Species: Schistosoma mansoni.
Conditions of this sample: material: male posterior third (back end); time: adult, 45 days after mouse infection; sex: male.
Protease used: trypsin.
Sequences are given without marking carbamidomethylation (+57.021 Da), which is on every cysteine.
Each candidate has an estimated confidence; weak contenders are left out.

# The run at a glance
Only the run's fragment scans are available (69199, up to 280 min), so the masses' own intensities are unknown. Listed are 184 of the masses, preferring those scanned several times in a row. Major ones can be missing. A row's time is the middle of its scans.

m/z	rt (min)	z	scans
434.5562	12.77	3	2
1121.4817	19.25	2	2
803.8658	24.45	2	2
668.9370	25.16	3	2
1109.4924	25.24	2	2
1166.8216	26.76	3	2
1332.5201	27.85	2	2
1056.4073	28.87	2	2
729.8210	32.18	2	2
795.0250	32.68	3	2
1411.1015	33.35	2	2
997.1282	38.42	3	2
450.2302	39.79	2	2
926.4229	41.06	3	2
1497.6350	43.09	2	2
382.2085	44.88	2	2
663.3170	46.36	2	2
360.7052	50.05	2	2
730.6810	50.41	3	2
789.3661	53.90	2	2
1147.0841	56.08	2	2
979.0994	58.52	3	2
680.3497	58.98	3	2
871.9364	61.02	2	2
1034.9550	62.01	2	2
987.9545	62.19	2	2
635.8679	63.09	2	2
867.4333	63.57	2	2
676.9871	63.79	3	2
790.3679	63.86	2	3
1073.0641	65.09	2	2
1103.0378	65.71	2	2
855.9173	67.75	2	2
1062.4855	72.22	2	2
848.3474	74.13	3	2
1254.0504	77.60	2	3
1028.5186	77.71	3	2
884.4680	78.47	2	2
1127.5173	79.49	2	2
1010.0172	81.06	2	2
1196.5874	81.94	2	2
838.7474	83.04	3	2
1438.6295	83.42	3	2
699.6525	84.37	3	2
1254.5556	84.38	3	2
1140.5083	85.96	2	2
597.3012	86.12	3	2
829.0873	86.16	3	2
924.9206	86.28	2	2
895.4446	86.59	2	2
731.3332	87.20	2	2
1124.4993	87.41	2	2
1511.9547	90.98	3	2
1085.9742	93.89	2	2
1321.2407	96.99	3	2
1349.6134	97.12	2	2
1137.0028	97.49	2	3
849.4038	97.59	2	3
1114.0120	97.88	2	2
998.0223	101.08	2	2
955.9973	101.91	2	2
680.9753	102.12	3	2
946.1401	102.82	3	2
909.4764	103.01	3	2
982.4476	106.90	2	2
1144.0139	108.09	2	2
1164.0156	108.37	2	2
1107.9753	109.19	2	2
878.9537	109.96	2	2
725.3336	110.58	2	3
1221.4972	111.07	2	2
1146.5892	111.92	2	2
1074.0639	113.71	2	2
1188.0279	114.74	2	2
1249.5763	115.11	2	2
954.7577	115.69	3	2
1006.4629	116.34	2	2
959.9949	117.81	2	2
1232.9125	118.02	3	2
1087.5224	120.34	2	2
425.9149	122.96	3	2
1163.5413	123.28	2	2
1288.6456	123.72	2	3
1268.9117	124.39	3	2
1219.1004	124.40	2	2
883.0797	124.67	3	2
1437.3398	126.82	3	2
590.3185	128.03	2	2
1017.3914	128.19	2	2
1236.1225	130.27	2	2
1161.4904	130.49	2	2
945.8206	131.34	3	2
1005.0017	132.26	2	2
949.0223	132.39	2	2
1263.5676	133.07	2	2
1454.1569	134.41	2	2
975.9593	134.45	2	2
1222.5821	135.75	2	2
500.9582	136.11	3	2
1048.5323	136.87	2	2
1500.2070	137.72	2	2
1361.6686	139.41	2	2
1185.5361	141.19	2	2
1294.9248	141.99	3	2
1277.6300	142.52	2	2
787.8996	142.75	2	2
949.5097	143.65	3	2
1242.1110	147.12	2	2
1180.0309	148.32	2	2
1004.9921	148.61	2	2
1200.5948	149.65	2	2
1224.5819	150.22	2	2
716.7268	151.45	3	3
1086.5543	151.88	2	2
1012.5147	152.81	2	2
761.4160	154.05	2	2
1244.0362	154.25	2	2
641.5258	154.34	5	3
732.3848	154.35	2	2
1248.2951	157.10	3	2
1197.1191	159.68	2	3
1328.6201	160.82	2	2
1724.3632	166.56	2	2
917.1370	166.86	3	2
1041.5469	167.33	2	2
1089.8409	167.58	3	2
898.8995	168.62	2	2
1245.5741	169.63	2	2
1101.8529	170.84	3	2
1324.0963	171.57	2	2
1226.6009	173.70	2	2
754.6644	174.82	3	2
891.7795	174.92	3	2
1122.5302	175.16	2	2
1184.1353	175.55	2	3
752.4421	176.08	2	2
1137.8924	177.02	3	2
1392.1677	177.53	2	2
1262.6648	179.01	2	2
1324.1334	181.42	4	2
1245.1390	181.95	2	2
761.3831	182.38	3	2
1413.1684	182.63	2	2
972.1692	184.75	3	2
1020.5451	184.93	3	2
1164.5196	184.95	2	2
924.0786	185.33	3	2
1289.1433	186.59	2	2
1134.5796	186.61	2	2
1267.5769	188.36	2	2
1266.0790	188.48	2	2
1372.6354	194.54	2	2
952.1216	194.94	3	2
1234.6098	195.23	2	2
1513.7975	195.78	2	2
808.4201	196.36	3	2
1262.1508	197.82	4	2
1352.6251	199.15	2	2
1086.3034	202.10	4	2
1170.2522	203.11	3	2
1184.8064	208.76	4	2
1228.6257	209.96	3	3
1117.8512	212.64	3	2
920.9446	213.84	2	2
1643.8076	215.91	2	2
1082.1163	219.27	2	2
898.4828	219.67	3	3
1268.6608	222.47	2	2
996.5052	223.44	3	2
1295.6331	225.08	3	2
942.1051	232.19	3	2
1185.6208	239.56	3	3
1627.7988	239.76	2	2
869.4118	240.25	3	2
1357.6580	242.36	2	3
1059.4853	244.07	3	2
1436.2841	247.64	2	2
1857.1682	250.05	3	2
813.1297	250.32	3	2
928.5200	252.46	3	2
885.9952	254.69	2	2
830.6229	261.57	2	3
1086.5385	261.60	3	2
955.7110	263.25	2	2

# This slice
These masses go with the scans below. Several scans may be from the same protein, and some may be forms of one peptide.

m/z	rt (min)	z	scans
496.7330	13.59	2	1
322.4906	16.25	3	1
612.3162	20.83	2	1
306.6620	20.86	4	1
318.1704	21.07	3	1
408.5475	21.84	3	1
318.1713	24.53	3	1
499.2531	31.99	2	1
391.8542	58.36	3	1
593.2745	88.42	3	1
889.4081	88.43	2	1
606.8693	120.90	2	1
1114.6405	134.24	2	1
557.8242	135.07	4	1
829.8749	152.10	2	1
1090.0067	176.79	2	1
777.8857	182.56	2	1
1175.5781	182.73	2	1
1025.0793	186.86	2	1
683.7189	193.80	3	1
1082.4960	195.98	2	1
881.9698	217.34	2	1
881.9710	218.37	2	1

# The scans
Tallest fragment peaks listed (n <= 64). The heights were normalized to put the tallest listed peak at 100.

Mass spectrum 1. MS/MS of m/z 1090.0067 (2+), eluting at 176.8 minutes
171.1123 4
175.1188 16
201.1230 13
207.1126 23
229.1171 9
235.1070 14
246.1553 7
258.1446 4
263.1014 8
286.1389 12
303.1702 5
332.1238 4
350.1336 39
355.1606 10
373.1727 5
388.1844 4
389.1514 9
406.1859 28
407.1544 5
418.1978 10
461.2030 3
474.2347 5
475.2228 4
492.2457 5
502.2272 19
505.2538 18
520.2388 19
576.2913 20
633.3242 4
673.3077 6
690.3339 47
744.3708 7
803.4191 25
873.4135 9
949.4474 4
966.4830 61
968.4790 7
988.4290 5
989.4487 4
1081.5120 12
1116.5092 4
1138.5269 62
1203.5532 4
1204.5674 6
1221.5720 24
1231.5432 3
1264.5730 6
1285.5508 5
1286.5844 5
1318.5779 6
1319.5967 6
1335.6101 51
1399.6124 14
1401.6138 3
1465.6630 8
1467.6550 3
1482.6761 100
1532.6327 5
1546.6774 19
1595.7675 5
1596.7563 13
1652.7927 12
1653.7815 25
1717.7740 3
Candidates, best first:
1. SFDLGIFNM(+15.99)GDYINAVCAR (fairly high)
Peak identities:
ion	m/z
y1+	175.12
y2+	246.16
y3+	406.19
y4+	505.25
y5+	576.29
y6+	690.33
y7+	803.42
y8+	966.48
y9+	1081.51
y10+	1138.53
y12+	1399.61
y13+	1546.68
b2+	235.11
b3+	350.13
b5+	520.24
b6+	633.32
y6-NH3+	673.31
y8-NH3+	949.45
y11-CH4SO+	1221.57
y12-CH4SO+	1335.61
y13-CH4SO+	1482.68
y14-CH4SO+	1595.77
y15-CH4SO+	1652.79
b3-H2O+	332.12
b5-H2O+	502.23
a2+	207.11
a5+	492.25
internal-LG	171.11
internal-DL-CO	201.12
internal-DL	229.12
internal-FD	263.10
internal-DLG	286.14

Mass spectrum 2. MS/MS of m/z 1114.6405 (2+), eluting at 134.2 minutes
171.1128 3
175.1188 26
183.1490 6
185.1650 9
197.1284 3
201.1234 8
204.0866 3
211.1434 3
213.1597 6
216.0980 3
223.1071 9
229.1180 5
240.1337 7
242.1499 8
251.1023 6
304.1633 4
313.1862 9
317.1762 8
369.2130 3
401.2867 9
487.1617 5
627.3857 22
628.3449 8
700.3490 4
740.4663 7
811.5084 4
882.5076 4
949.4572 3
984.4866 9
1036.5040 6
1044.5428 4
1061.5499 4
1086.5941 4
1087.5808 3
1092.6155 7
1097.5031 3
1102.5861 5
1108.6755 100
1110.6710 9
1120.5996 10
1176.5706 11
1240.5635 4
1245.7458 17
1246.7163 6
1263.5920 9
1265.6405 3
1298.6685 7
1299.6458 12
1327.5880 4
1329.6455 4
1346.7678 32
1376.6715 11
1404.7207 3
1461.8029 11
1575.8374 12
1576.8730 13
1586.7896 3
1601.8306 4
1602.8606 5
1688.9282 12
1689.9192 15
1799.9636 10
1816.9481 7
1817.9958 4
Candidates, best first:
1. KVAIQLNDTHPSLAIPELLR (high)
Peak identities:
ion	m/z
y1+	175.12
y3+	401.29
y5+	627.39
y6+	740.47
y7+	811.51
y10+	1108.68
y11+	1245.75
y12+	1346.77
y13+	1461.80
y14+	1575.84
y15+	1688.93
b8+	882.51
b10+	1120.60
y16-NH3+	1799.96
b2-NH3+	211.14
b10-H2O+	1102.59
a10+	1092.62
internal-VA	171.11
internal-SL	201.12
internal-IQ	242.15
internal-AIQ	313.19
internal-PSLA	369.21
y15+ 13C	1689.92

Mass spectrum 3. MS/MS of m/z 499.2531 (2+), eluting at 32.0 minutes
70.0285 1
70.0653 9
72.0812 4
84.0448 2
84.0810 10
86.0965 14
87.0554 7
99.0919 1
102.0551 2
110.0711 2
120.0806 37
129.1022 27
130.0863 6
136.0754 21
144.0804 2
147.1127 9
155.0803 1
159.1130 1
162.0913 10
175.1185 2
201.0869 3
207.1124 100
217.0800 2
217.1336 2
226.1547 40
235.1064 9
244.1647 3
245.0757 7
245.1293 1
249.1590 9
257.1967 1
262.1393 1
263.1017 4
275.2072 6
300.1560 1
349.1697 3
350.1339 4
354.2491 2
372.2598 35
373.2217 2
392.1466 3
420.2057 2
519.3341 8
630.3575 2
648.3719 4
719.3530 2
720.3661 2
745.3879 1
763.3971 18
Candidates, best first:
1. SFDEFPKK (high)
Peak identities:
ion	m/z
y1+	147.11
y2+	275.21
y3+	372.26
y5+	648.37
y6+	763.40
b2+	235.11
b3+	350.13
y1-H2O+	129.10
y1-NH3+	130.09
y2-H2O+	257.20
y3-H2O+	354.25
y5-H2O+	630.36
y6-H2O+	745.39
a2+	207.11
internal-DE-CO	217.08
internal-FP-CO	217.13
internal-PK	226.15
internal-DE	245.08
internal-FP	245.13
internal-FD	263.10
internal-FPK	373.22
internal-FDE	392.15
immonium P	70.07
immonium E-H2O	84.04
immonium K-NH3	84.08
immonium E	102.06
immonium F	120.08

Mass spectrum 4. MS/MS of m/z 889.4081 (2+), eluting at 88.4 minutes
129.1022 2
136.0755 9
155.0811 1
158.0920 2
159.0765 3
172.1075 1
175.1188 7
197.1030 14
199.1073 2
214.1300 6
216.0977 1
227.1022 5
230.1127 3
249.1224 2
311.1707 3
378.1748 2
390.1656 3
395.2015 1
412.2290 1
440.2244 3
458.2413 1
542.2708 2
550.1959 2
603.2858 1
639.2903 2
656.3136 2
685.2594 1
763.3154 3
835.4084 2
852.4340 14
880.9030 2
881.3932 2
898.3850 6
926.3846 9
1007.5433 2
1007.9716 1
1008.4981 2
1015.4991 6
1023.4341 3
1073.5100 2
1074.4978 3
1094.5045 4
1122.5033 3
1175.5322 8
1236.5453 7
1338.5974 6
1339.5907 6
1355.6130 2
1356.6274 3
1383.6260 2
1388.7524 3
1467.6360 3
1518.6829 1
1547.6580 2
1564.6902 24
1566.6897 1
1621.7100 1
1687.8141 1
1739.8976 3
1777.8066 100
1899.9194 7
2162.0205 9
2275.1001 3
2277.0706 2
Candidates, best first:
1. GRPEYCYPVNFYGR (high)
Peak identities:
ion	m/z
y1+	175.12
y3+	395.20
y4+	542.27
y5+	656.31
y7+	852.43
y8+	1015.50
y9+	1175.53
y10+	1338.60
y11+	1467.64
y12+	1564.69
b2+	214.13
b4+	440.22
b5+	603.29
b6+	763.32
b7+	926.38
b8+	1023.43
b9+	1122.50
b10+	1236.55
b11+	1383.63
y1-NH3+	158.09
y3-NH3+	378.17
y5-NH3+	639.29
y7-NH3+	835.41
y12-NH3+	1547.66
b2-NH3+	197.10
a4+	412.23
a7+	898.39
a9+	1094.50
a11+	1355.61
p-NH3++	880.90
p+	1777.81
internal-PE-CO	199.11
internal-PE	227.10
internal-PVN	311.17
internal-PEY	390.17
internal-PVNF	458.24
internal-PEYC	550.20
immonium Y	136.08
y10+ 13C	1339.59
a11+ 13C	1356.63

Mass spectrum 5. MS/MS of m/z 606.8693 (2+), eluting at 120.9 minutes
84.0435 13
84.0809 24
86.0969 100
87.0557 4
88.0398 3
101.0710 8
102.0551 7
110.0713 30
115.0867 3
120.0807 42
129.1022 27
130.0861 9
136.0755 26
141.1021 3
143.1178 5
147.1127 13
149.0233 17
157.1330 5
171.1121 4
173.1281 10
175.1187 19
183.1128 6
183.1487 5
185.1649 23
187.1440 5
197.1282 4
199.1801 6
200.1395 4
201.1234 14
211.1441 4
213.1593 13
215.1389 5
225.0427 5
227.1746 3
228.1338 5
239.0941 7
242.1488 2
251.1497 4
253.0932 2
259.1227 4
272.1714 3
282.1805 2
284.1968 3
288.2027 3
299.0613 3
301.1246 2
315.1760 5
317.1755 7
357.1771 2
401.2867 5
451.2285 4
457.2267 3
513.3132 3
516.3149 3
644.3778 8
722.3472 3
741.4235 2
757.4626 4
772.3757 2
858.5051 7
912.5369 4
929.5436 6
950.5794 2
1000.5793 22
Candidates, best first:
1. LVAATLQDIIR (high)
Peak identities:
ion	m/z
y1+	175.12
y2+	288.20
y3+	401.29
y4+	516.31
y5+	644.38
y6+	757.46
y7+	858.51
y8+	929.54
y9+	1000.58
b2+	213.16
b3+	284.20
a2+	185.16
internal-VAA	242.15
internal-LQD	357.18
immonium Q-NH3	84.04
immonium L/I	86.10
immonium D	88.04
immonium Q	101.07

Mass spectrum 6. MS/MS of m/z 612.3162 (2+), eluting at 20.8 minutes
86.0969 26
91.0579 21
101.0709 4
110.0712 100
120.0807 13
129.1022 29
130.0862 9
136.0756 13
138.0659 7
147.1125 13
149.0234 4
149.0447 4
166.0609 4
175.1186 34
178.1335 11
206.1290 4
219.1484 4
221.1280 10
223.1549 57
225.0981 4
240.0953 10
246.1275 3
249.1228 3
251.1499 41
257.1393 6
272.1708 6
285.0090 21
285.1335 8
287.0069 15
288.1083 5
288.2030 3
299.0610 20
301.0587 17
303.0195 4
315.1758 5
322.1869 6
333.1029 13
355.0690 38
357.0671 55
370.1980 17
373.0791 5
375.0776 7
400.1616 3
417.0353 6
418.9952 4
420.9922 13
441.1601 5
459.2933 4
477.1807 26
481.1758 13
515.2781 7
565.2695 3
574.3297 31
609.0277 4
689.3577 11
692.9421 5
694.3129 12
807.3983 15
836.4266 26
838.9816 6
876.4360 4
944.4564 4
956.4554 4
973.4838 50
Candidates, best first:
1. HLHFDGVKDR (high)
Peak identities:
ion	m/z
y1+	175.12
y5+	574.33
y6+	689.36
y7+	836.43
y8+	973.48
b2+	251.15
y8-NH3+	956.46
b3-H2O+	370.20
a2+	223.15
internal-HF-CO	257.14
internal-HF	285.13
internal-HFD	400.16
immonium L/I	86.10
immonium H	110.07
immonium F	120.08

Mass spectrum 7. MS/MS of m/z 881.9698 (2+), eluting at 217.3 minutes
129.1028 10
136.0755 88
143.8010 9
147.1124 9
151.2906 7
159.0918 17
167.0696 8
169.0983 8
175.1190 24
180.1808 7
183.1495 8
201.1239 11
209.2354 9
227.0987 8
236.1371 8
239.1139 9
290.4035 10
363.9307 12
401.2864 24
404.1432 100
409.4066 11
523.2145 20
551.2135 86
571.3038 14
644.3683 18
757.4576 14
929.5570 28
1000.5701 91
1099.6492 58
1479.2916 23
Relative to scan 5, the neutral mass is about 550.20 Da heavier. Shared peaks include that scan's y1+, y3+, y5+, y6+ and y9+.
Candidates, best first:
1. (-17.03)-QEYFLVAATLQDIIR (high)
Peak identities:
ion	m/z
y1+	175.12
y3+	401.29
y5+	644.37
y6+	757.46
y9+	1000.57
y10+	1099.65
b3+	404.14
b4+	551.21
a4+	523.21
immonium Y	136.08

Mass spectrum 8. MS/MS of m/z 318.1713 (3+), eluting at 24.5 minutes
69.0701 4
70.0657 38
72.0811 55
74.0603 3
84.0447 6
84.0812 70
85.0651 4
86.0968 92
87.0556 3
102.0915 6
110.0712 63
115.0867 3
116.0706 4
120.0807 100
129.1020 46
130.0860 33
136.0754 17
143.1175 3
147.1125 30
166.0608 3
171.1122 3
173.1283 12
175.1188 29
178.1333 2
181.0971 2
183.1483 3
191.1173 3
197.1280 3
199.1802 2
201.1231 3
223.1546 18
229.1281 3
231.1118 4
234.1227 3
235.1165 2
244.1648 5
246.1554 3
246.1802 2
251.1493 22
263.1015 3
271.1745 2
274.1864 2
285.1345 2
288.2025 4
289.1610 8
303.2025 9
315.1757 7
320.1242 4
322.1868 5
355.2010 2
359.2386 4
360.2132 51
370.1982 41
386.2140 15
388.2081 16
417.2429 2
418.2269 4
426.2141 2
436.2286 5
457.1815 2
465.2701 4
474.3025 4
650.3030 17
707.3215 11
Against scan 6, the neutral mass is about 271.13 Da lighter. The peaks in common include that scan's b2+. Shifted by that mass: that scan's y5+ to 303.20 (y3+ here), y6+ to 418.23 (y4+ here).
Candidates, best first:
1. HLHFDGVK (high)
Peak identities:
ion	m/z
y1+	147.11
y1++	74.06
y2+	246.18
y3+	303.20
y4+	418.23
b2+	251.15
b3+	388.21
b5+	650.30
b6+	707.32
y1-H2O+	129.10
y1-NH3+	130.09
b3-H2O+	370.20
a2+	223.15
a3+	360.21
internal-FD	263.10
internal-HF	285.13
internal-FDG	320.12
internal-HFDG	457.18
immonium V	72.08
immonium K-NH3	84.08
immonium L/I	86.10
immonium H	110.07
immonium F	120.08

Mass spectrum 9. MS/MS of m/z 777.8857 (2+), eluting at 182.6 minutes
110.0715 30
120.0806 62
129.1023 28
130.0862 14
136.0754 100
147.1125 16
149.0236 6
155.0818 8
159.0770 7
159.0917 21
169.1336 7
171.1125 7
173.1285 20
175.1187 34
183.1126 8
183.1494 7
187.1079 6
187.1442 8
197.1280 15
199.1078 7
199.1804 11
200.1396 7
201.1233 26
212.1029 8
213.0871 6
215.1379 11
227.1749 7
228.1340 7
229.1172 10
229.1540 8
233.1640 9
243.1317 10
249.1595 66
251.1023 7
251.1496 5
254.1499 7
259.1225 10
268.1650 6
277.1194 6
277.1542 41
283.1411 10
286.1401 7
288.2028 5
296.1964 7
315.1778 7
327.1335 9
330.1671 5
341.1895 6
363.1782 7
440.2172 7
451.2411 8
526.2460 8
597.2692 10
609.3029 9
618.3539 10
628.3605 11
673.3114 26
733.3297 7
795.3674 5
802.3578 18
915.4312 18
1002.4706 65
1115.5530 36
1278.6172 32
Candidates, best first:
1. IYYLSLEFYMGR (high)
Peak identities:
ion	m/z
y1+	175.12
y3+	363.18
y4+	526.25
y5+	673.31
y6+	802.36
y7+	915.43
y8+	1002.47
y9+	1115.55
y10+	1278.62
b2+	277.15
b3+	440.22
a2+	249.16
internal-LS-CO	173.13
internal-LS-H2O	183.11
internal-LS	201.12
internal-LE-CO	215.14
internal-LE	243.13
internal-EF	277.12
internal-YY	327.13
internal-SLE	330.17
immonium F	120.08
immonium Y	136.08

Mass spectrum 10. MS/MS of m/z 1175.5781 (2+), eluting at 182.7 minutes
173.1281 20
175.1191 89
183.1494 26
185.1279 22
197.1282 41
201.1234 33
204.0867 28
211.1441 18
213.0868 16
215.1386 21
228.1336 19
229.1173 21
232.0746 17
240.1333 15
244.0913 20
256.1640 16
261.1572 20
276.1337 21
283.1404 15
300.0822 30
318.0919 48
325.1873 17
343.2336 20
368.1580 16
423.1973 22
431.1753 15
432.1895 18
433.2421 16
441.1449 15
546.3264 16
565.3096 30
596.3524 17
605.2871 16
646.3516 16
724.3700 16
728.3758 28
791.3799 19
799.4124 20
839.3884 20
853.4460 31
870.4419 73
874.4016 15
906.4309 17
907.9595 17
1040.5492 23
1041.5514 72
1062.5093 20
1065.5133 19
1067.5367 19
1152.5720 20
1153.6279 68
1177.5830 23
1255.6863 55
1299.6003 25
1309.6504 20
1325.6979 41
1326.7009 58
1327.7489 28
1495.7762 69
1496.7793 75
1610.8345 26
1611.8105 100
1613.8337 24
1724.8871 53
Candidates, best first:
1. LAACFLDSM(+15.99)ATLGLAAYGYGIR (high)
Peak identities:
ion	m/z
y1+	175.12
y5+	565.31
y6+	728.38
y7+	799.41
y8+	870.44
y10+	1040.55
y11+	1153.63
y13+	1325.70
b2+	185.13
b3+	256.16
b7+	791.38
y15-CH4SO+	1495.78
y13+ 13C	1326.70
y15-CH4SO+ 13C	1496.78

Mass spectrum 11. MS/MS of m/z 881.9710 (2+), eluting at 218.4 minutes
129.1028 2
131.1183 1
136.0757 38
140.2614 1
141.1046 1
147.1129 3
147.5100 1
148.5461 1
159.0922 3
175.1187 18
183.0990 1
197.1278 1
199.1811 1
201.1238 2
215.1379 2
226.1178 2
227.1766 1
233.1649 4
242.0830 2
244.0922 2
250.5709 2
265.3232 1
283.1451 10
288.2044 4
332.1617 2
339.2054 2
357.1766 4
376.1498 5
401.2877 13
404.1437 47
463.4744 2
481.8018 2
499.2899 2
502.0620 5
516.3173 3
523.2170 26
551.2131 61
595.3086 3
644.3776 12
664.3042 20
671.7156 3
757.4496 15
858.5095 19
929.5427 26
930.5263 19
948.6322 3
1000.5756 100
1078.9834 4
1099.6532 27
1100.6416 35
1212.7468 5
Same precursor as scan 7. Recurring here: that scan's b3+, b4+, y1+, y3+, y5+, y6+, y9+ and y10+.
Candidates, best first:
1. (-17.03)-QEYFLVAATLQDIIR (high)
Peak identities:
ion	m/z
y1+	175.12
y2+	288.20
y3+	401.29
y4+	516.32
y5+	644.38
y6+	757.45
y7+	858.51
y8+	929.54
y9+	1000.58
y10+	1099.65
y11+	1212.75
b3+	404.14
b4+	551.21
b5+	664.30
y4-NH3+	499.29
a3+	376.15
a4+	523.22
internal-TL-H2O	197.13
internal-II-CO	199.18
internal-TL	215.14
internal-II	227.18
internal-QD	244.09
internal-LQD	357.18
immonium Y	136.08

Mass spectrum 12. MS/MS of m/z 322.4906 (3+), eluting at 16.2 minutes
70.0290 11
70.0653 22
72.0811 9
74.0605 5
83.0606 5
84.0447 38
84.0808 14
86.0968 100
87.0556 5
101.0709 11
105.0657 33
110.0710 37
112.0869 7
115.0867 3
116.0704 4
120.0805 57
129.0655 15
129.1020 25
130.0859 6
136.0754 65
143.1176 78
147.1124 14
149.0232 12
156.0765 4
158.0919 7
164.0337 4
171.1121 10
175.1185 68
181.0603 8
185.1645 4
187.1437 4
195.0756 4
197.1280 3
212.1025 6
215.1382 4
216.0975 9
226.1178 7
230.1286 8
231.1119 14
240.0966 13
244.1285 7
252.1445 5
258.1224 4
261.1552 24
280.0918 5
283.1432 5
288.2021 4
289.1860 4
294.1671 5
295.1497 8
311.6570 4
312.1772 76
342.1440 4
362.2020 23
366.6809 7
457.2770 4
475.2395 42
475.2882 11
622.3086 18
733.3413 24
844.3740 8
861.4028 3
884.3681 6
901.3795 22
Candidates, best first:
1. SQQFYHR (high)
Peak identities:
ion	m/z
y1+	175.12
y2+	312.18
y3+	475.24
y4+	622.31
y4++	311.66
b2+	216.10
y1-NH3+	158.09
y2-H2O+	294.17
y2-NH3+	295.15
y5-NH3+	733.34
y6-NH3+	861.40
immonium Q-NH3	84.04
immonium Q	101.07
immonium H	110.07
immonium R-NH3	112.09
immonium F	120.08
immonium Y	136.08

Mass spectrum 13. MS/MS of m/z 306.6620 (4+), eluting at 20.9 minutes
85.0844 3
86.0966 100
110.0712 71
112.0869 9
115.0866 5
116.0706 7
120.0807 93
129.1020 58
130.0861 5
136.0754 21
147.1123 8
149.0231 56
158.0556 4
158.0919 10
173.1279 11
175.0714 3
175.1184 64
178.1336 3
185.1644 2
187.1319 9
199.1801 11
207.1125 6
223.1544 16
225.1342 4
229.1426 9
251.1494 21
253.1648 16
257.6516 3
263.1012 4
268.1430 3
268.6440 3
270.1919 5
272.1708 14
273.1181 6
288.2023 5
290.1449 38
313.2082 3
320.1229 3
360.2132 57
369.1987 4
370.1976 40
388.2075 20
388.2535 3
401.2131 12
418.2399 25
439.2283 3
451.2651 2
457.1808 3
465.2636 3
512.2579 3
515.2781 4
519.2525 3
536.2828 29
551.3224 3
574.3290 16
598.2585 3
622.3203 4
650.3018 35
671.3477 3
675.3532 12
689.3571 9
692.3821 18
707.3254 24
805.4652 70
Same neutral mass as scan 6, at another charge and at about the same time. Shared peaks include scan 6's b2+, y1+, y5+ and y6+.
Candidates, best first:
1. HLHFDGVKDR (high)
Peak identities:
ion	m/z
y1+	175.12
y2+	290.14
y3+	418.24
y5+	574.33
y6+	689.36
b2+	251.15
b3+	388.21
b4++	268.14
b5+	650.30
b6+	707.33
y1-NH3+	158.09
y2-NH3+	273.12
y3-NH3+	401.21
y6-H2O+	671.35
b3-H2O+	370.20
a2+	223.15
a3+	360.21
internal-FD	263.10
internal-FDG	320.12
internal-HFDG	457.18
immonium L/I	86.10
immonium H	110.07
immonium R-NH3	112.09
immonium F	120.08

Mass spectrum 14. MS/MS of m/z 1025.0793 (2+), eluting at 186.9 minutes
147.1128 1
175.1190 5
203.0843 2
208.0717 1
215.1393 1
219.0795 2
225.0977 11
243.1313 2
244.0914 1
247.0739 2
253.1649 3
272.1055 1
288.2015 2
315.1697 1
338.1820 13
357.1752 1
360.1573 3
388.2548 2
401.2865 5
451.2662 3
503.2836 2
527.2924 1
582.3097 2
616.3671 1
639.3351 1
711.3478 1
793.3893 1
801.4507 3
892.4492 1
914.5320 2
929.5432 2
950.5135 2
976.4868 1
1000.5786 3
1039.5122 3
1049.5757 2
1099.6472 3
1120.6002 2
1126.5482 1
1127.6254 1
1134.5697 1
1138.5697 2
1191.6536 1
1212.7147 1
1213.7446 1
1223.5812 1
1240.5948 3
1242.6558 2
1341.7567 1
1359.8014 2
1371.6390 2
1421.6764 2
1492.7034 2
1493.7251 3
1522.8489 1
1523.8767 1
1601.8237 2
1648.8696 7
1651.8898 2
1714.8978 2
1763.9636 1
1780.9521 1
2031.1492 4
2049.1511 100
Against scan 5, this peptide measures about 836.42 Da heavier. The peaks in common include scan 5's y1+, y2+, y3+, y8+ and y9+. Moved by the same mass: that scan's b2+ to 1049.58 (b8+ here), b3+ to 1120.60 (b9+ here).
Candidates, best first:
1. LRQEYFLVAATLQDIIR (high)
Peak identities:
ion	m/z
y1+	175.12
y2+	288.20
y3+	401.29
y8+	929.54
y9+	1000.58
y10+	1099.65
y11+	1212.71
y12+	1359.80
y13+	1522.85
y14+	1651.89
b4+	527.29
b7+	950.51
b8+	1049.58
b9+	1120.60
b10+	1191.65
b14+	1648.87
b2-NH3+	253.16
p+	2049.15

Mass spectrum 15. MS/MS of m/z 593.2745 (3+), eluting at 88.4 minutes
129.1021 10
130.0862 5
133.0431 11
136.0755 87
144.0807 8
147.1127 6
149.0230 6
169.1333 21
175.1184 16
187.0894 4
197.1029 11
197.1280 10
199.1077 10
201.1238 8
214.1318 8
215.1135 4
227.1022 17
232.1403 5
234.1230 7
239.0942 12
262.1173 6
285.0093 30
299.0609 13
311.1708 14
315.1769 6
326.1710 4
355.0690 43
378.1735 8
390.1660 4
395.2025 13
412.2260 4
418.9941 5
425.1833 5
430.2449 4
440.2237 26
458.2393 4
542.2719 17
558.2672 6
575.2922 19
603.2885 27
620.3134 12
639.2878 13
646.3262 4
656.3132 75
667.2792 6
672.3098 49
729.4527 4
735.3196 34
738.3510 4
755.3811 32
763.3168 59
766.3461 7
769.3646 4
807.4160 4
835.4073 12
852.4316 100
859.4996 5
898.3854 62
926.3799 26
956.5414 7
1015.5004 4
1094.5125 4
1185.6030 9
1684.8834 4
The same neutral mass as scan 4, in a different charge state and at about the same time. Shared peaks include that scan's b6+, b7+, y1+, y3+, y4+, y5+, y7+ and y8+.
Candidates, best first:
1. GRPEYCYPVNFYGR (high)
Peak identities:
ion	m/z
y1+	175.12
y2+	232.14
y3+	395.20
y4+	542.27
y5+	656.31
y6+	755.38
y7+	852.43
y8+	1015.50
b2+	214.13
b4+	440.22
b5+	603.29
b6+	763.32
b7+	926.38
y2-NH3+	215.11
y3-NH3+	378.17
y5-NH3+	639.29
y6-NH3+	738.35
y7-NH3+	835.41
b2-NH3+	197.10
a4+	412.23
a5+	575.29
a6+	735.32
a7+	898.39
internal-PV-CO	169.13
internal-PV	197.13
internal-PE-CO	199.11
internal-PE	227.10
internal-NF-CO	234.12
internal-NF	262.12
internal-PVN	311.17
internal-PEY	390.17
internal-NFY	425.18
internal-PVNF	458.24
immonium C(cam)	133.04
immonium Y	136.08

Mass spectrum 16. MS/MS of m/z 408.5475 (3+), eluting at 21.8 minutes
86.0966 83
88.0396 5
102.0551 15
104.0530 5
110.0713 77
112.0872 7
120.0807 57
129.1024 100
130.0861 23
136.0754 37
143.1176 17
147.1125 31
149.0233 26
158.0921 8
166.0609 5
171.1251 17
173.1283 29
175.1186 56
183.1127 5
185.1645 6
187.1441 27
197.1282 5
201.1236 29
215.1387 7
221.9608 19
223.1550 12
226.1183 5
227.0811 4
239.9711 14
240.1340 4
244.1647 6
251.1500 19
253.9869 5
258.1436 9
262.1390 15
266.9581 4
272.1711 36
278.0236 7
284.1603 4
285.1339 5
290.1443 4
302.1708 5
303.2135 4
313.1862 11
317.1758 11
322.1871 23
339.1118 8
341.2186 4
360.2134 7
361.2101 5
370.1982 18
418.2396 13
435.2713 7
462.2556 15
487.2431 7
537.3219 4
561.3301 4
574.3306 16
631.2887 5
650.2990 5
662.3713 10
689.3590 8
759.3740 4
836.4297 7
The same neutral mass as scan 13, in a different charge state. Recurring here: that scan's b2+, b5+, y1+, y2+, y3+, y5+ and y6+.
Candidates, best first:
1. HLHFDGVKDR (high)
Peak identities:
ion	m/z
y1+	175.12
y2+	290.14
y3+	418.24
y5+	574.33
y6+	689.36
y7+	836.43
y8++	487.24
b2+	251.15
b5+	650.30
y1-NH3+	158.09
b3-H2O+	370.20
a2+	223.16
a3+	360.21
immonium L/I	86.10
immonium D	88.04
immonium H	110.07
immonium R-NH3	112.09
immonium F	120.08

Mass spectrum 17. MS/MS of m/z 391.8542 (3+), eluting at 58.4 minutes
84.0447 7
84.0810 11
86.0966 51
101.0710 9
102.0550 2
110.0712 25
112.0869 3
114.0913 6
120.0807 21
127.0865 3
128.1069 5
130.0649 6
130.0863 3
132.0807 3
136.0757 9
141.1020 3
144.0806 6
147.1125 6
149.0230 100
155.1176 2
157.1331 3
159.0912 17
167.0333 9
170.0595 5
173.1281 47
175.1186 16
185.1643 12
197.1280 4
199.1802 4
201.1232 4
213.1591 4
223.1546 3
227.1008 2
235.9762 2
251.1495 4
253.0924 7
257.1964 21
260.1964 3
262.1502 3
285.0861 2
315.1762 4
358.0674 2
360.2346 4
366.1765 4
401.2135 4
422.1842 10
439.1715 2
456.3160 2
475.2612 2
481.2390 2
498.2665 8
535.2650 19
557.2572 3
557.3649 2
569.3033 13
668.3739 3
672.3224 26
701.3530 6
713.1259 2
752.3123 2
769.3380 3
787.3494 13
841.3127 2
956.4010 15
Candidates, best first:
1. TVWDHLCSR (high)
Peak identities:
ion	m/z
y1+	175.12
y2+	262.15
y3+	422.18
y4+	535.27
y5+	672.32
y6+	787.35
b2+	201.12
y6-H2O+	769.34
y7-NH3+	956.40
a2+	173.13
internal-HL-CO	223.15
internal-HL	251.15
internal-DH	253.09
internal-DHL	366.18
internal-WDH	439.17
immonium L/I	86.10
immonium H	110.07
immonium R-NH3	112.09
immonium W	159.09
Likely also present: IVAPPER (2+, m/z 391.23): b2+ 213.16, y3+ 401.21, y4+ 498.27, y5+ 569.30, y6+ 668.37

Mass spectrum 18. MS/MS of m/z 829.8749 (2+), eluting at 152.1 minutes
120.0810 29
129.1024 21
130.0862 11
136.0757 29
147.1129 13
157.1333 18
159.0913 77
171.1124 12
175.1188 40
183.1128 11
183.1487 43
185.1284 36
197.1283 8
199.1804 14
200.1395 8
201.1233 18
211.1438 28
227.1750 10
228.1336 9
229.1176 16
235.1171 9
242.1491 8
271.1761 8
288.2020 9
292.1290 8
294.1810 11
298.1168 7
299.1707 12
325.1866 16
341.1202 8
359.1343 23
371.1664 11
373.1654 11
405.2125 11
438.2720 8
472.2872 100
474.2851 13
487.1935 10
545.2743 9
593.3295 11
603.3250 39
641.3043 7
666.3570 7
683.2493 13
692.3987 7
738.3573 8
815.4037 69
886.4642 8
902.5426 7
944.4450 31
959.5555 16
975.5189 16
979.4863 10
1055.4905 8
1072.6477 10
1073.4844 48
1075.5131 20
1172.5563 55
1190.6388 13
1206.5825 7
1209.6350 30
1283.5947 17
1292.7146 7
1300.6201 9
Candidates, best first:
1. DGWQVEEPDEWLR (high)
Peak identities:
ion	m/z
y1+	175.12
y2+	288.20
y3+	474.29
y4+	603.33
y6+	815.40
y7+	944.45
y8+	1073.48
y9+	1172.56
y10+	1300.62
b3+	359.13
b4+	487.19
y2-NH3+	271.18
y10-NH3+	1283.59
b3-H2O+	341.12
immonium W	159.09

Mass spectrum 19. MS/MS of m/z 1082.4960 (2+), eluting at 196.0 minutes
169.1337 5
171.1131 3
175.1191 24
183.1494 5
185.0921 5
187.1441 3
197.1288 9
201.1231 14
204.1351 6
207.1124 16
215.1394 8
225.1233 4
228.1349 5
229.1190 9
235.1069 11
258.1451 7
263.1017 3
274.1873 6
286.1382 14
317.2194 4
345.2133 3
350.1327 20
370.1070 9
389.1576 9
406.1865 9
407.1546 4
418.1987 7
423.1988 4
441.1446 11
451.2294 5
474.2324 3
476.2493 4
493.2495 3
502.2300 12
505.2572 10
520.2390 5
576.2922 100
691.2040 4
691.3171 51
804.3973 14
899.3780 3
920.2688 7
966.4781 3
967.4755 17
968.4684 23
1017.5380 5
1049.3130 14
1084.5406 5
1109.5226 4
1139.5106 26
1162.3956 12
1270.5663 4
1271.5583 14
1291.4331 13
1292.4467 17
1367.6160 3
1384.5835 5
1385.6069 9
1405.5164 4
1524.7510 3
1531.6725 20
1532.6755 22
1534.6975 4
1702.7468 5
Compared with scan 1, this peptide measures about 15.02 Da lighter. Recurring here: scan 1's b2+, b3+, b5+, y1+, y3+, y4+ and y5+. Shifted by that mass: scan 1's y12+ to 1384.58, y13+ to 1531.67.
Candidates, best first:
1. SFDLGIFNMGDYIN(+0.98)AVCAR (high)
Peak identities:
ion	m/z
y1+	175.12
y3+	406.19
y4+	505.26
y5+	576.29
y6+	691.32
y7+	804.40
y8+	967.48
y10+	1139.51
y11+	1270.57
y12+	1384.58
y13+	1531.67
b2+	235.11
b3+	350.13
b5+	520.24
y3-NH3+	389.16
b5-H2O+	502.23
a2+	207.11
internal-LG	171.11
internal-DL-CO	201.12
internal-DL	229.12
internal-FD	263.10
internal-DLG	286.14
y13+ 13C	1532.68

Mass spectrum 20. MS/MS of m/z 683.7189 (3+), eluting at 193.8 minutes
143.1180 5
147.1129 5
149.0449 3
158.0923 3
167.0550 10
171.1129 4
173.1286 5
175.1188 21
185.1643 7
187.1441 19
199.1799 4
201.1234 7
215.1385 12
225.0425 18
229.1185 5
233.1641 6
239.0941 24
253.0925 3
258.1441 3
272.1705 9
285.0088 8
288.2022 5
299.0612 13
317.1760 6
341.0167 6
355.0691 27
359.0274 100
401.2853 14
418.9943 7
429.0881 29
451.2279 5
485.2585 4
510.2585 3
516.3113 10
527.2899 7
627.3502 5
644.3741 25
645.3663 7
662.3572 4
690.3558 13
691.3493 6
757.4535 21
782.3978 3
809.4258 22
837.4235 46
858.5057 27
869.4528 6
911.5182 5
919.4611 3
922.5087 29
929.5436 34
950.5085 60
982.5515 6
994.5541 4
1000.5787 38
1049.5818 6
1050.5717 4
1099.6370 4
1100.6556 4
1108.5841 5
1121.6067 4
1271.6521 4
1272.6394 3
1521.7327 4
Same neutral mass as scan 14, at another charge, but 7 min later. Shared peaks include scan 14's b7+, b8+, y1+, y2+, y3+, y8+, y9+ and y10+.
Candidates, best first:
1. LRQEYFLVAATLQDIIR (high)
Peak identities:
ion	m/z
y1+	175.12
y2+	288.20
y3+	401.29
y4+	516.31
y5+	644.37
y6+	757.45
y7+	858.51
y8+	929.54
y9+	1000.58
y10+	1099.64
b4+	527.29
b5+	690.36
b6+	837.42
b7+	950.51
b8+	1049.58
y1-NH3+	158.09
y5-NH3+	627.35
y8-H2O+	911.52
y9-H2O+	982.55
b4-NH3+	510.26
a5+	662.36
a6+	809.43
a7+	922.51
internal-VA-CO	143.12
internal-VA	171.11
internal-TL-CO	187.14
internal-DI-CO	201.12
internal-TL	215.14
internal-DI	229.12

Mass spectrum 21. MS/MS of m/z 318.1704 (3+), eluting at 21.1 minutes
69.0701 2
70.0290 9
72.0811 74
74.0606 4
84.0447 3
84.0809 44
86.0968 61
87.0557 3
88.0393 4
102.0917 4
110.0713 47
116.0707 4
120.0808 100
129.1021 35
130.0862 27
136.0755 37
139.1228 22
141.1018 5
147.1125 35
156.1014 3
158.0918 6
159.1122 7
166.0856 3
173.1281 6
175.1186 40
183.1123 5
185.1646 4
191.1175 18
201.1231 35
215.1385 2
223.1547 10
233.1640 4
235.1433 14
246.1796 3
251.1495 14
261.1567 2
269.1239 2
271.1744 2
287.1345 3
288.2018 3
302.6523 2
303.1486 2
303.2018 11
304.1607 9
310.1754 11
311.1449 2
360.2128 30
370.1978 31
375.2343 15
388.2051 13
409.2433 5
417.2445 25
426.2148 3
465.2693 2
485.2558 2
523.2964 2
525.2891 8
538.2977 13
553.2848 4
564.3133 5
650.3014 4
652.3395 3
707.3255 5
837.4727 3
Same precursor as scan 8, but 3 min earlier. The peaks in common include scan 8's b2+, b3+, b5+, b6+, y1+, y1++, y2+ and y3+.
Candidates, best first:
1. HLHFDGVK (high)
Peak identities:
ion	m/z
y1+	147.11
y1++	74.06
y2+	246.18
y3+	303.20
b2+	251.15
b3+	388.21
b5+	650.30
b6+	707.33
y1-H2O+	129.10
y1-NH3+	130.09
b3-H2O+	370.20
a2+	223.15
a3+	360.21
immonium V	72.08
immonium K-NH3	84.08
immonium L/I	86.10
immonium D	88.04
immonium H	110.07
immonium F	120.08

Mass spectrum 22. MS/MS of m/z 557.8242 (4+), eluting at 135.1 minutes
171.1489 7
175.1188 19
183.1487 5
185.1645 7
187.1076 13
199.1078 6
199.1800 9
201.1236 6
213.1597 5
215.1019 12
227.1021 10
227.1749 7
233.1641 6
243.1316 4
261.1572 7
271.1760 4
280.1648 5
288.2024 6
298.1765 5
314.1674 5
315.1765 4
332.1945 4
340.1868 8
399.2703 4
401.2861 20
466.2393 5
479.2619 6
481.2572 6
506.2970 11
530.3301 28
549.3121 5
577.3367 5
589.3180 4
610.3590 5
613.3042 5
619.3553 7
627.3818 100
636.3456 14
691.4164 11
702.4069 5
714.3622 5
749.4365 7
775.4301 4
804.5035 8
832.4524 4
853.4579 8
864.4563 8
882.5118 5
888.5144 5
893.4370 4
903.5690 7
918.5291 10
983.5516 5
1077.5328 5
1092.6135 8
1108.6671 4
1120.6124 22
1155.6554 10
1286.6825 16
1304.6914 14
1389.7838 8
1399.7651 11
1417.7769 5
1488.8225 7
Same neutral mass as scan 2, at another charge. Shared peaks include that scan's b8+, b10+, y1+, y3+, y5+ and y10+.
Candidates, best first:
1. KVAIQLNDTHPSLAIPELLR (high)
Peak identities:
ion	m/z
y1+	175.12
y2+	288.20
y3+	401.29
y4+	530.33
y5+	627.38
y10+	1108.67
b8+	882.51
b9+	983.55
b10+	1120.61
b12+	1304.69
b13+	1417.78
b14+	1488.82
y2-NH3+	271.18
y5-NH3+	610.36
b12-H2O+	1286.68
b13-H2O+	1399.77
a10+	1092.61
a13+	1389.78
internal-PE-CO	199.11
internal-LL-CO	199.18
internal-SL	201.12
internal-PE	227.10
internal-LL	227.17
internal-EL	243.13
internal-PSL-H2O	280.16
internal-PSL	298.18
internal-IPE	340.19

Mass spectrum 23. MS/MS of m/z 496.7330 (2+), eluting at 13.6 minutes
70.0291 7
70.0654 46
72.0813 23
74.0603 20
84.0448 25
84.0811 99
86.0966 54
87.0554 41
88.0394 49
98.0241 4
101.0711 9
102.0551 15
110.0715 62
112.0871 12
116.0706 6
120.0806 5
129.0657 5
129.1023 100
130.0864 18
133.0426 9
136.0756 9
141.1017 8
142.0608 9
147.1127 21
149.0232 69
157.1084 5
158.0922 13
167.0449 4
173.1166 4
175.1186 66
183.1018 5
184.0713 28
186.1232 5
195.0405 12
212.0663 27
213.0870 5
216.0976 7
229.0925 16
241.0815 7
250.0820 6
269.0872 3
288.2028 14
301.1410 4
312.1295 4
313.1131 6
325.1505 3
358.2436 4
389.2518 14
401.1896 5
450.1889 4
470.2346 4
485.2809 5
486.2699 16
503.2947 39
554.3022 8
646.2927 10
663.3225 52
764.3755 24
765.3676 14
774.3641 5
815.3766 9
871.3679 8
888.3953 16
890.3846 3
Candidates, best first:
1. NNTCNTLR (high)
Peak identities:
ion	m/z
y1+	175.12
y2+	288.20
y3+	389.25
y4+	503.29
y5+	663.32
y6+	764.38
b2+	229.09
y1-H2O+	157.11
y1-NH3+	158.09
y4-H2O+	485.28
y4-NH3+	486.27
y5-NH3+	646.29
b2-NH3+	212.07
b3-H2O+	312.13
b3-NH3+	313.11
a1+	87.06
immonium T	74.06
immonium L/I	86.10
immonium R-NH3	112.09
immonium C(cam)	133.04

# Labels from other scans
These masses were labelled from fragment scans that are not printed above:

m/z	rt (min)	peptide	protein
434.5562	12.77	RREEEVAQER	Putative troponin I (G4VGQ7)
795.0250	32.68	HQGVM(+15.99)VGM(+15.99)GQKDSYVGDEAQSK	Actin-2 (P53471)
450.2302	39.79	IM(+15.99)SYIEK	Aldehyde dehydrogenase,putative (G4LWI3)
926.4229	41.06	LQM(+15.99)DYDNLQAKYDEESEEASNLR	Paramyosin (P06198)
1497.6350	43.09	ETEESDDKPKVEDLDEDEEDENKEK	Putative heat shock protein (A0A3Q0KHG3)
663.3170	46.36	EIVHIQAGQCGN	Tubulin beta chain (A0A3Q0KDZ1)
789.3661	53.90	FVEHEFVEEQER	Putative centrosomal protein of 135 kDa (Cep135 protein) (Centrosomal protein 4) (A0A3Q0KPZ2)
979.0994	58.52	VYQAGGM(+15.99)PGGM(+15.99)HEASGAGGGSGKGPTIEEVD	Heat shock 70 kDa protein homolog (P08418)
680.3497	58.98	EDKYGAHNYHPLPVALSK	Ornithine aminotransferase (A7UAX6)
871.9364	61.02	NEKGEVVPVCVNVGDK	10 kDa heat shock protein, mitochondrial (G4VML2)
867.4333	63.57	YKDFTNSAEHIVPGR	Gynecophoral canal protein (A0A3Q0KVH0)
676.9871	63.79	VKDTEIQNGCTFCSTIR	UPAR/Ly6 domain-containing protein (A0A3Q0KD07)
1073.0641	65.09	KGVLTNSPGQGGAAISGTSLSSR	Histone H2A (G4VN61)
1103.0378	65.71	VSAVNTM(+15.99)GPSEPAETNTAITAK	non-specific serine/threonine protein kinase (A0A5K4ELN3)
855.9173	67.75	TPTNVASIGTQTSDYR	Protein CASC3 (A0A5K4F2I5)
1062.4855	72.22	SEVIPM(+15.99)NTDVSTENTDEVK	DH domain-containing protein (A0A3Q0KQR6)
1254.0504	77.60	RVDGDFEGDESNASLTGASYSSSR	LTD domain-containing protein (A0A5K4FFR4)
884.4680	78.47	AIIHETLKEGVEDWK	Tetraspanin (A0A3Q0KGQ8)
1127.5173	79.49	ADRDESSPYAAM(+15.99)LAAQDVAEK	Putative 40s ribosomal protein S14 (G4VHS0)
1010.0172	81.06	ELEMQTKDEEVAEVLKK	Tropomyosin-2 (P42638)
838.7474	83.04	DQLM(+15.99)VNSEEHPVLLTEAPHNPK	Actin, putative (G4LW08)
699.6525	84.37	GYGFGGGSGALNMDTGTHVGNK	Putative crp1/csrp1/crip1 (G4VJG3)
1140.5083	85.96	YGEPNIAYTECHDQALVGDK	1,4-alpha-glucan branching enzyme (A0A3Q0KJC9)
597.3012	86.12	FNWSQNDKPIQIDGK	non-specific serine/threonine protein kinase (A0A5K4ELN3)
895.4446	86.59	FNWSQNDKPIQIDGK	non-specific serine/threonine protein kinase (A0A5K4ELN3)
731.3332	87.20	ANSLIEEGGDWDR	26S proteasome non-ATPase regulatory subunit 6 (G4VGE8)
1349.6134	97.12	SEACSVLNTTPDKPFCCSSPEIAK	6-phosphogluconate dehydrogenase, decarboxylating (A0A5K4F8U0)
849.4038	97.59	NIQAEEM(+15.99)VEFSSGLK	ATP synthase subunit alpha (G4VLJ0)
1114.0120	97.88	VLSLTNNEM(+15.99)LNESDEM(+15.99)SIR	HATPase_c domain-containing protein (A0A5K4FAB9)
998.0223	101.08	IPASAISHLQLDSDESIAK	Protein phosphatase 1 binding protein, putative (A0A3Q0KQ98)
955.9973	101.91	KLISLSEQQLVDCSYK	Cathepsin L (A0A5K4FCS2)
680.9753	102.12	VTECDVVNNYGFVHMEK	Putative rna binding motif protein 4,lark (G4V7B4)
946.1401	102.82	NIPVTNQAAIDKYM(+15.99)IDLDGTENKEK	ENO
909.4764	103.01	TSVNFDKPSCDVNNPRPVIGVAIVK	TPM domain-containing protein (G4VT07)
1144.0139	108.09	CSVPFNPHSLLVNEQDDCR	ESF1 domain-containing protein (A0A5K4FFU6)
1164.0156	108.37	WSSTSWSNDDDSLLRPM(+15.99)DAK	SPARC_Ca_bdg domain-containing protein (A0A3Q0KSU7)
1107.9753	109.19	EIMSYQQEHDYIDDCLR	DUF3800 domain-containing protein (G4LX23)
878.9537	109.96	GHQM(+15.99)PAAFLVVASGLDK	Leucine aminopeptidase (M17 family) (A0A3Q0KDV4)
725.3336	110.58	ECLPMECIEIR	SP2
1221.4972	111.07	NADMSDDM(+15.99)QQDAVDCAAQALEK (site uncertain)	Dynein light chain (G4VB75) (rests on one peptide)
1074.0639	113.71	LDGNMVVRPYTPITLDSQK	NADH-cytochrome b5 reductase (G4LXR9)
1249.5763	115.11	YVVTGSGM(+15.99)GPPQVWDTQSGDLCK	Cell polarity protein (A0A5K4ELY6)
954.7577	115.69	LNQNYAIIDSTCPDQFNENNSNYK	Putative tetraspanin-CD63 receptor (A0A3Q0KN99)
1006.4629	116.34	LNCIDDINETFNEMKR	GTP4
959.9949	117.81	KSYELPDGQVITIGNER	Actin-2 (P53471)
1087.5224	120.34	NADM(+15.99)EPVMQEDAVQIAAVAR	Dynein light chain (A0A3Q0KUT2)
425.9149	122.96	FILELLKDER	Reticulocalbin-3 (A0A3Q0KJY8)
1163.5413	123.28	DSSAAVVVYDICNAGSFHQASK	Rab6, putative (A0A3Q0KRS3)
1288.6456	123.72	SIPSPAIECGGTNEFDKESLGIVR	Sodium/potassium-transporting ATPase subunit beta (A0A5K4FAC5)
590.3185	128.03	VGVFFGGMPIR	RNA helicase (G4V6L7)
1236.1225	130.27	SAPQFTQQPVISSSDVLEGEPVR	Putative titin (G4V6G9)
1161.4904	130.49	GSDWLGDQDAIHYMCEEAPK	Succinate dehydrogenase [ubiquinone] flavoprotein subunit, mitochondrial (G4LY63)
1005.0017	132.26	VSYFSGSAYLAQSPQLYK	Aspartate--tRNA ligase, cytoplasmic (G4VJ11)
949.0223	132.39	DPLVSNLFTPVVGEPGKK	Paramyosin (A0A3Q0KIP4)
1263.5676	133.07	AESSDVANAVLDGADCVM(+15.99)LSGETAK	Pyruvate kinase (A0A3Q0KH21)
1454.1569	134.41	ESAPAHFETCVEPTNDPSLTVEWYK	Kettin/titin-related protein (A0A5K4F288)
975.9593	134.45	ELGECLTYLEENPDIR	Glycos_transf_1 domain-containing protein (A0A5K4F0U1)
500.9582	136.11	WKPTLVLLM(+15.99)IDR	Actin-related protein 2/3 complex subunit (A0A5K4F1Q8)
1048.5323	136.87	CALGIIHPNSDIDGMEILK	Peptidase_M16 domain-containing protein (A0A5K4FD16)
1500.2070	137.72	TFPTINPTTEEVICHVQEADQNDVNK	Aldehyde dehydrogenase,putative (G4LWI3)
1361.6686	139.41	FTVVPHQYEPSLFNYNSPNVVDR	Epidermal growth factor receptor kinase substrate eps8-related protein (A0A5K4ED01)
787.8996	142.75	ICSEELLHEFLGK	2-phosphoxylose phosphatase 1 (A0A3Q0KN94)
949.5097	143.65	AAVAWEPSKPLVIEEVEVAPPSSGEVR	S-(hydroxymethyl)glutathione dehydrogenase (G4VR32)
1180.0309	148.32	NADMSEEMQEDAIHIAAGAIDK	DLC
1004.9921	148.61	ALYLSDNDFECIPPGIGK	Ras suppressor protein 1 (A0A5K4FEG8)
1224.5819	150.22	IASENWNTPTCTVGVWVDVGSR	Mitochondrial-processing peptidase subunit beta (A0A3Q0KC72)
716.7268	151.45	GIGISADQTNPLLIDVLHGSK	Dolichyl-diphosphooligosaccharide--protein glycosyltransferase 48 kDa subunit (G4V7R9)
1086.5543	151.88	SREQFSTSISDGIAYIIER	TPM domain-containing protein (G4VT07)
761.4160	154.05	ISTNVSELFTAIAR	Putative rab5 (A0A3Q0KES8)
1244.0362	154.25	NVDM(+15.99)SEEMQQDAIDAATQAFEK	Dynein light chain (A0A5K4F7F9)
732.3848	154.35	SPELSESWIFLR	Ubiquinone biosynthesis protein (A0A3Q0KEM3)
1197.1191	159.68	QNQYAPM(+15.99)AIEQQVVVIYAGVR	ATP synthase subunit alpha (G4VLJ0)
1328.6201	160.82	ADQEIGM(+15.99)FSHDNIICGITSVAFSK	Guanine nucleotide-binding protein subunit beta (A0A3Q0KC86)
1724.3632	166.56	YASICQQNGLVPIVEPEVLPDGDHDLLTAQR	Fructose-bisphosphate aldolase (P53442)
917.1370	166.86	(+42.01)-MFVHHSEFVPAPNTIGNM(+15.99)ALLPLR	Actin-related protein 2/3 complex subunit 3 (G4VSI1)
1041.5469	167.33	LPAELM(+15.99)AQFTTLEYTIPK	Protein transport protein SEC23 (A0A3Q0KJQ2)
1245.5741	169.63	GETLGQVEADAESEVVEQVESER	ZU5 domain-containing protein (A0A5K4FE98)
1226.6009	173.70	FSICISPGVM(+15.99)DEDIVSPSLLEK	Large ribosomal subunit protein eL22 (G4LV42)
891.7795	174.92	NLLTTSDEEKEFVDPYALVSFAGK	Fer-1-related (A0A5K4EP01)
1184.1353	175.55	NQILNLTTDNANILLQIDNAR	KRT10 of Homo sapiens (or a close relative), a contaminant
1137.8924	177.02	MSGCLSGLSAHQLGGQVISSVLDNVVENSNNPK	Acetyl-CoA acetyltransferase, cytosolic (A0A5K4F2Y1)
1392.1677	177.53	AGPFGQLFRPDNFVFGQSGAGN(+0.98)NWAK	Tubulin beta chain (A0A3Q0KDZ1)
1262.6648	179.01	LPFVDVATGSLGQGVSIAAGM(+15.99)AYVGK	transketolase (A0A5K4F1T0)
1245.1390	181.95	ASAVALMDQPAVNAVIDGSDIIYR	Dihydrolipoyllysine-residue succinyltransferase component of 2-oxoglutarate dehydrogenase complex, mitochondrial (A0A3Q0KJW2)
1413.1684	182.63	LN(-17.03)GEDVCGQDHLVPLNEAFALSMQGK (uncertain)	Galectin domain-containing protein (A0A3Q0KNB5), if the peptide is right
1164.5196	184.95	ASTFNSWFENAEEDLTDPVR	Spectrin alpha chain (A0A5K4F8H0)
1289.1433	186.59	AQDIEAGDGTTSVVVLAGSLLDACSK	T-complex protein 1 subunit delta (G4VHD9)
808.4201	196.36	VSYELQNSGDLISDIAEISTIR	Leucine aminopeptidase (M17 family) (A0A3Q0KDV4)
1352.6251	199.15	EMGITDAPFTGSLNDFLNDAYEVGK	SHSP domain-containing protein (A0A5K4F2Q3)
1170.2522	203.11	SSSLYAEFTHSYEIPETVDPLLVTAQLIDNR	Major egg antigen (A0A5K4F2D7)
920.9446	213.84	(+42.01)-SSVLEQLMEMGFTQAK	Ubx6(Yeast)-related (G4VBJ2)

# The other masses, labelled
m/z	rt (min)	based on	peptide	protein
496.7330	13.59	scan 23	NNTCNTLR	Alpha-1,4 glucan phosphorylase (A0A3Q0KNL7)
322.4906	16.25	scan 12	SQQFYHR	Alpha-1,4 glucan phosphorylase (A0A3Q0KNL7)
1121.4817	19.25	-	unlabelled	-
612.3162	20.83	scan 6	HLHFDGVKDR	Alpha-1,4 glucan phosphorylase (A0A3Q0KNL7)
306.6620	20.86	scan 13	HLHFDGVKDR	Alpha-1,4 glucan phosphorylase (A0A3Q0KNL7)
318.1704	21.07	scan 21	HLHFDGVK	Alpha-1,4 glucan phosphorylase (A0A3Q0KNL7)
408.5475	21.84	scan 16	HLHFDGVKDR	Alpha-1,4 glucan phosphorylase (A0A3Q0KNL7)
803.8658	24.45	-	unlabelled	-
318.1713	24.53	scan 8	HLHFDGVK	Alpha-1,4 glucan phosphorylase (A0A3Q0KNL7)
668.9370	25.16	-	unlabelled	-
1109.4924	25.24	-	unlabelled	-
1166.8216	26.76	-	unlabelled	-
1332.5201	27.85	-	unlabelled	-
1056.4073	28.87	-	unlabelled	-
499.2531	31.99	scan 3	SFDEFPKK	Alpha-1,4 glucan phosphorylase (A0A3Q0KNL7)
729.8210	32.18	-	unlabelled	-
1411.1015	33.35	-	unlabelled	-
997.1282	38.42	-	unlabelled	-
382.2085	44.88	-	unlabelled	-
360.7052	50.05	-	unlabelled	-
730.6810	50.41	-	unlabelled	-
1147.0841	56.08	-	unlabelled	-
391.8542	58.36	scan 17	TVWDHLCSR	Alpha-1,4 glucan phosphorylase (A0A3Q0KNL7)
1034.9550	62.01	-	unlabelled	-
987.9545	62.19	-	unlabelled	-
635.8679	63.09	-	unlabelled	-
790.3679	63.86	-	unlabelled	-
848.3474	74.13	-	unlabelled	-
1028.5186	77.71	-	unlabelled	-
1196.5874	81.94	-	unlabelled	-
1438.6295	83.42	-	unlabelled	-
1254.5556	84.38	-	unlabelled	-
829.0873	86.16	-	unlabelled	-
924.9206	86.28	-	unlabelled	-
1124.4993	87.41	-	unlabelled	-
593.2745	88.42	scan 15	GRPEYCYPVNFYGR	Alpha-1,4 glucan phosphorylase (A0A3Q0KNL7)
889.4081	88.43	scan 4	GRPEYCYPVNFYGR	Alpha-1,4 glucan phosphorylase (A0A3Q0KNL7)
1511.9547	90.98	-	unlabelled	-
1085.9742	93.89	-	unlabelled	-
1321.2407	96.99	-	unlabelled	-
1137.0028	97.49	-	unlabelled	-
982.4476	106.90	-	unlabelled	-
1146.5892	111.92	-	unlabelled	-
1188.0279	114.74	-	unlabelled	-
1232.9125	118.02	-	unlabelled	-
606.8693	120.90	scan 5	LVAATLQDIIR	Alpha-1,4 glucan phosphorylase (A0A3Q0KNL7)
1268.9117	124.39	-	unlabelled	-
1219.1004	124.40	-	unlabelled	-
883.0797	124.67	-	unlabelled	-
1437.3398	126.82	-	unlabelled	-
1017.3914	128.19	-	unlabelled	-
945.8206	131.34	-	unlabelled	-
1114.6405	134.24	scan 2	KVAIQLNDTHPSLAIPELLR	Alpha-1,4 glucan phosphorylase (A0A3Q0KNL7)
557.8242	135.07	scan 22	KVAIQLNDTHPSLAIPELLR	Alpha-1,4 glucan phosphorylase (A0A3Q0KNL7)
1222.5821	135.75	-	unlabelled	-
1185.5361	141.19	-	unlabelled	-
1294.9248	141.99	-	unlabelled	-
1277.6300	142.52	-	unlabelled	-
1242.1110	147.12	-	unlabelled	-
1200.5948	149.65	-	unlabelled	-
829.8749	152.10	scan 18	DGWQVEEPDEWLR	Alpha-1,4 glucan phosphorylase (A0A3Q0KNL7)
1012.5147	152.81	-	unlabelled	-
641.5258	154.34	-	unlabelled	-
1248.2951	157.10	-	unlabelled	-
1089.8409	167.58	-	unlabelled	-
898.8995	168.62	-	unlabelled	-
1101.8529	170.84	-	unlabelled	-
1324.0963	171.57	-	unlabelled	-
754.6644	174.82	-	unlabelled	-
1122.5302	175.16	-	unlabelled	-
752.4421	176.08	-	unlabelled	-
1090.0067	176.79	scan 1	SFDLGIFNM(+15.99)GDYINAVCAR	Alpha-1,4 glucan phosphorylase (A0A3Q0KNL7)
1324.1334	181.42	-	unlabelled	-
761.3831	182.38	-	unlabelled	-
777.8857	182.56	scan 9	IYYLSLEFYMGR	Alpha-1,4 glucan phosphorylase (A0A3Q0KNL7)
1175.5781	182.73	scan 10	LAACFLDSM(+15.99)ATLGLAAYGYGIR	Alpha-1,4 glucan phosphorylase (A0A3Q0KNL7)
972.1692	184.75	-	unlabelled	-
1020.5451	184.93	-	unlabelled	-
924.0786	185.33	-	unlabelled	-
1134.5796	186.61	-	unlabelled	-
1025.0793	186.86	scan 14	LRQEYFLVAATLQDIIR	Alpha-1,4 glucan phosphorylase (A0A3Q0KNL7)
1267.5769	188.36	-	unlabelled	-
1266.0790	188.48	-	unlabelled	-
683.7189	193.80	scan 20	LRQEYFLVAATLQDIIR	Alpha-1,4 glucan phosphorylase (A0A3Q0KNL7)
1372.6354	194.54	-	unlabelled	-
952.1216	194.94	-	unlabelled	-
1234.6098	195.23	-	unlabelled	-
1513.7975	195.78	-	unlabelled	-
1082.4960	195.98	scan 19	SFDLGIFNMGDYIN(+0.98)AVCAR	Alpha-1,4 glucan phosphorylase (A0A3Q0KNL7)
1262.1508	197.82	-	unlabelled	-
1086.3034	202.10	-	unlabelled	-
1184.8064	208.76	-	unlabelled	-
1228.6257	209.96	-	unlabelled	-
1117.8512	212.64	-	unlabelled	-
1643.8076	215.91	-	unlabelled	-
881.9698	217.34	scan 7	(-17.03)-QEYFLVAATLQDIIR	Alpha-1,4 glucan phosphorylase (A0A3Q0KNL7)
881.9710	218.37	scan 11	(-17.03)-QEYFLVAATLQDIIR	Alpha-1,4 glucan phosphorylase (A0A3Q0KNL7)
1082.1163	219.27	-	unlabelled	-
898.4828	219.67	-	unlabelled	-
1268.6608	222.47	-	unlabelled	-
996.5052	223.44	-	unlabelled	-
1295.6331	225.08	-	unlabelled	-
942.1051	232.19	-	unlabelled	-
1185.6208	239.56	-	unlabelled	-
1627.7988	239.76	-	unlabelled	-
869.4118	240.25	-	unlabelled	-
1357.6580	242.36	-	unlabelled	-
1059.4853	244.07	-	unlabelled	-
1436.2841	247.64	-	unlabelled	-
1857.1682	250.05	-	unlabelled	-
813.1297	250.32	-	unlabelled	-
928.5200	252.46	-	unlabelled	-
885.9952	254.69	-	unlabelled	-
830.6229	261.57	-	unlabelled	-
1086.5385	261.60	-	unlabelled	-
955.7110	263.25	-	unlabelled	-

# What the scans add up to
- Scans 1, 2, 3, 4, 5, 6, 7, 8, 9, 10, 11, 12, 13, 14, 15, 16, 17, 18, 19, 20, 21, 22 and 23: 15 peptides of Alpha-1,4 glucan phosphorylase (A0A3Q0KNL7). These scans cover residues 32-41, 56-64, 68-74, 80-91, 137-158, 170-182, 190-203, 234-241, 250-268, 292-308 and 319-345 of its 841 residues.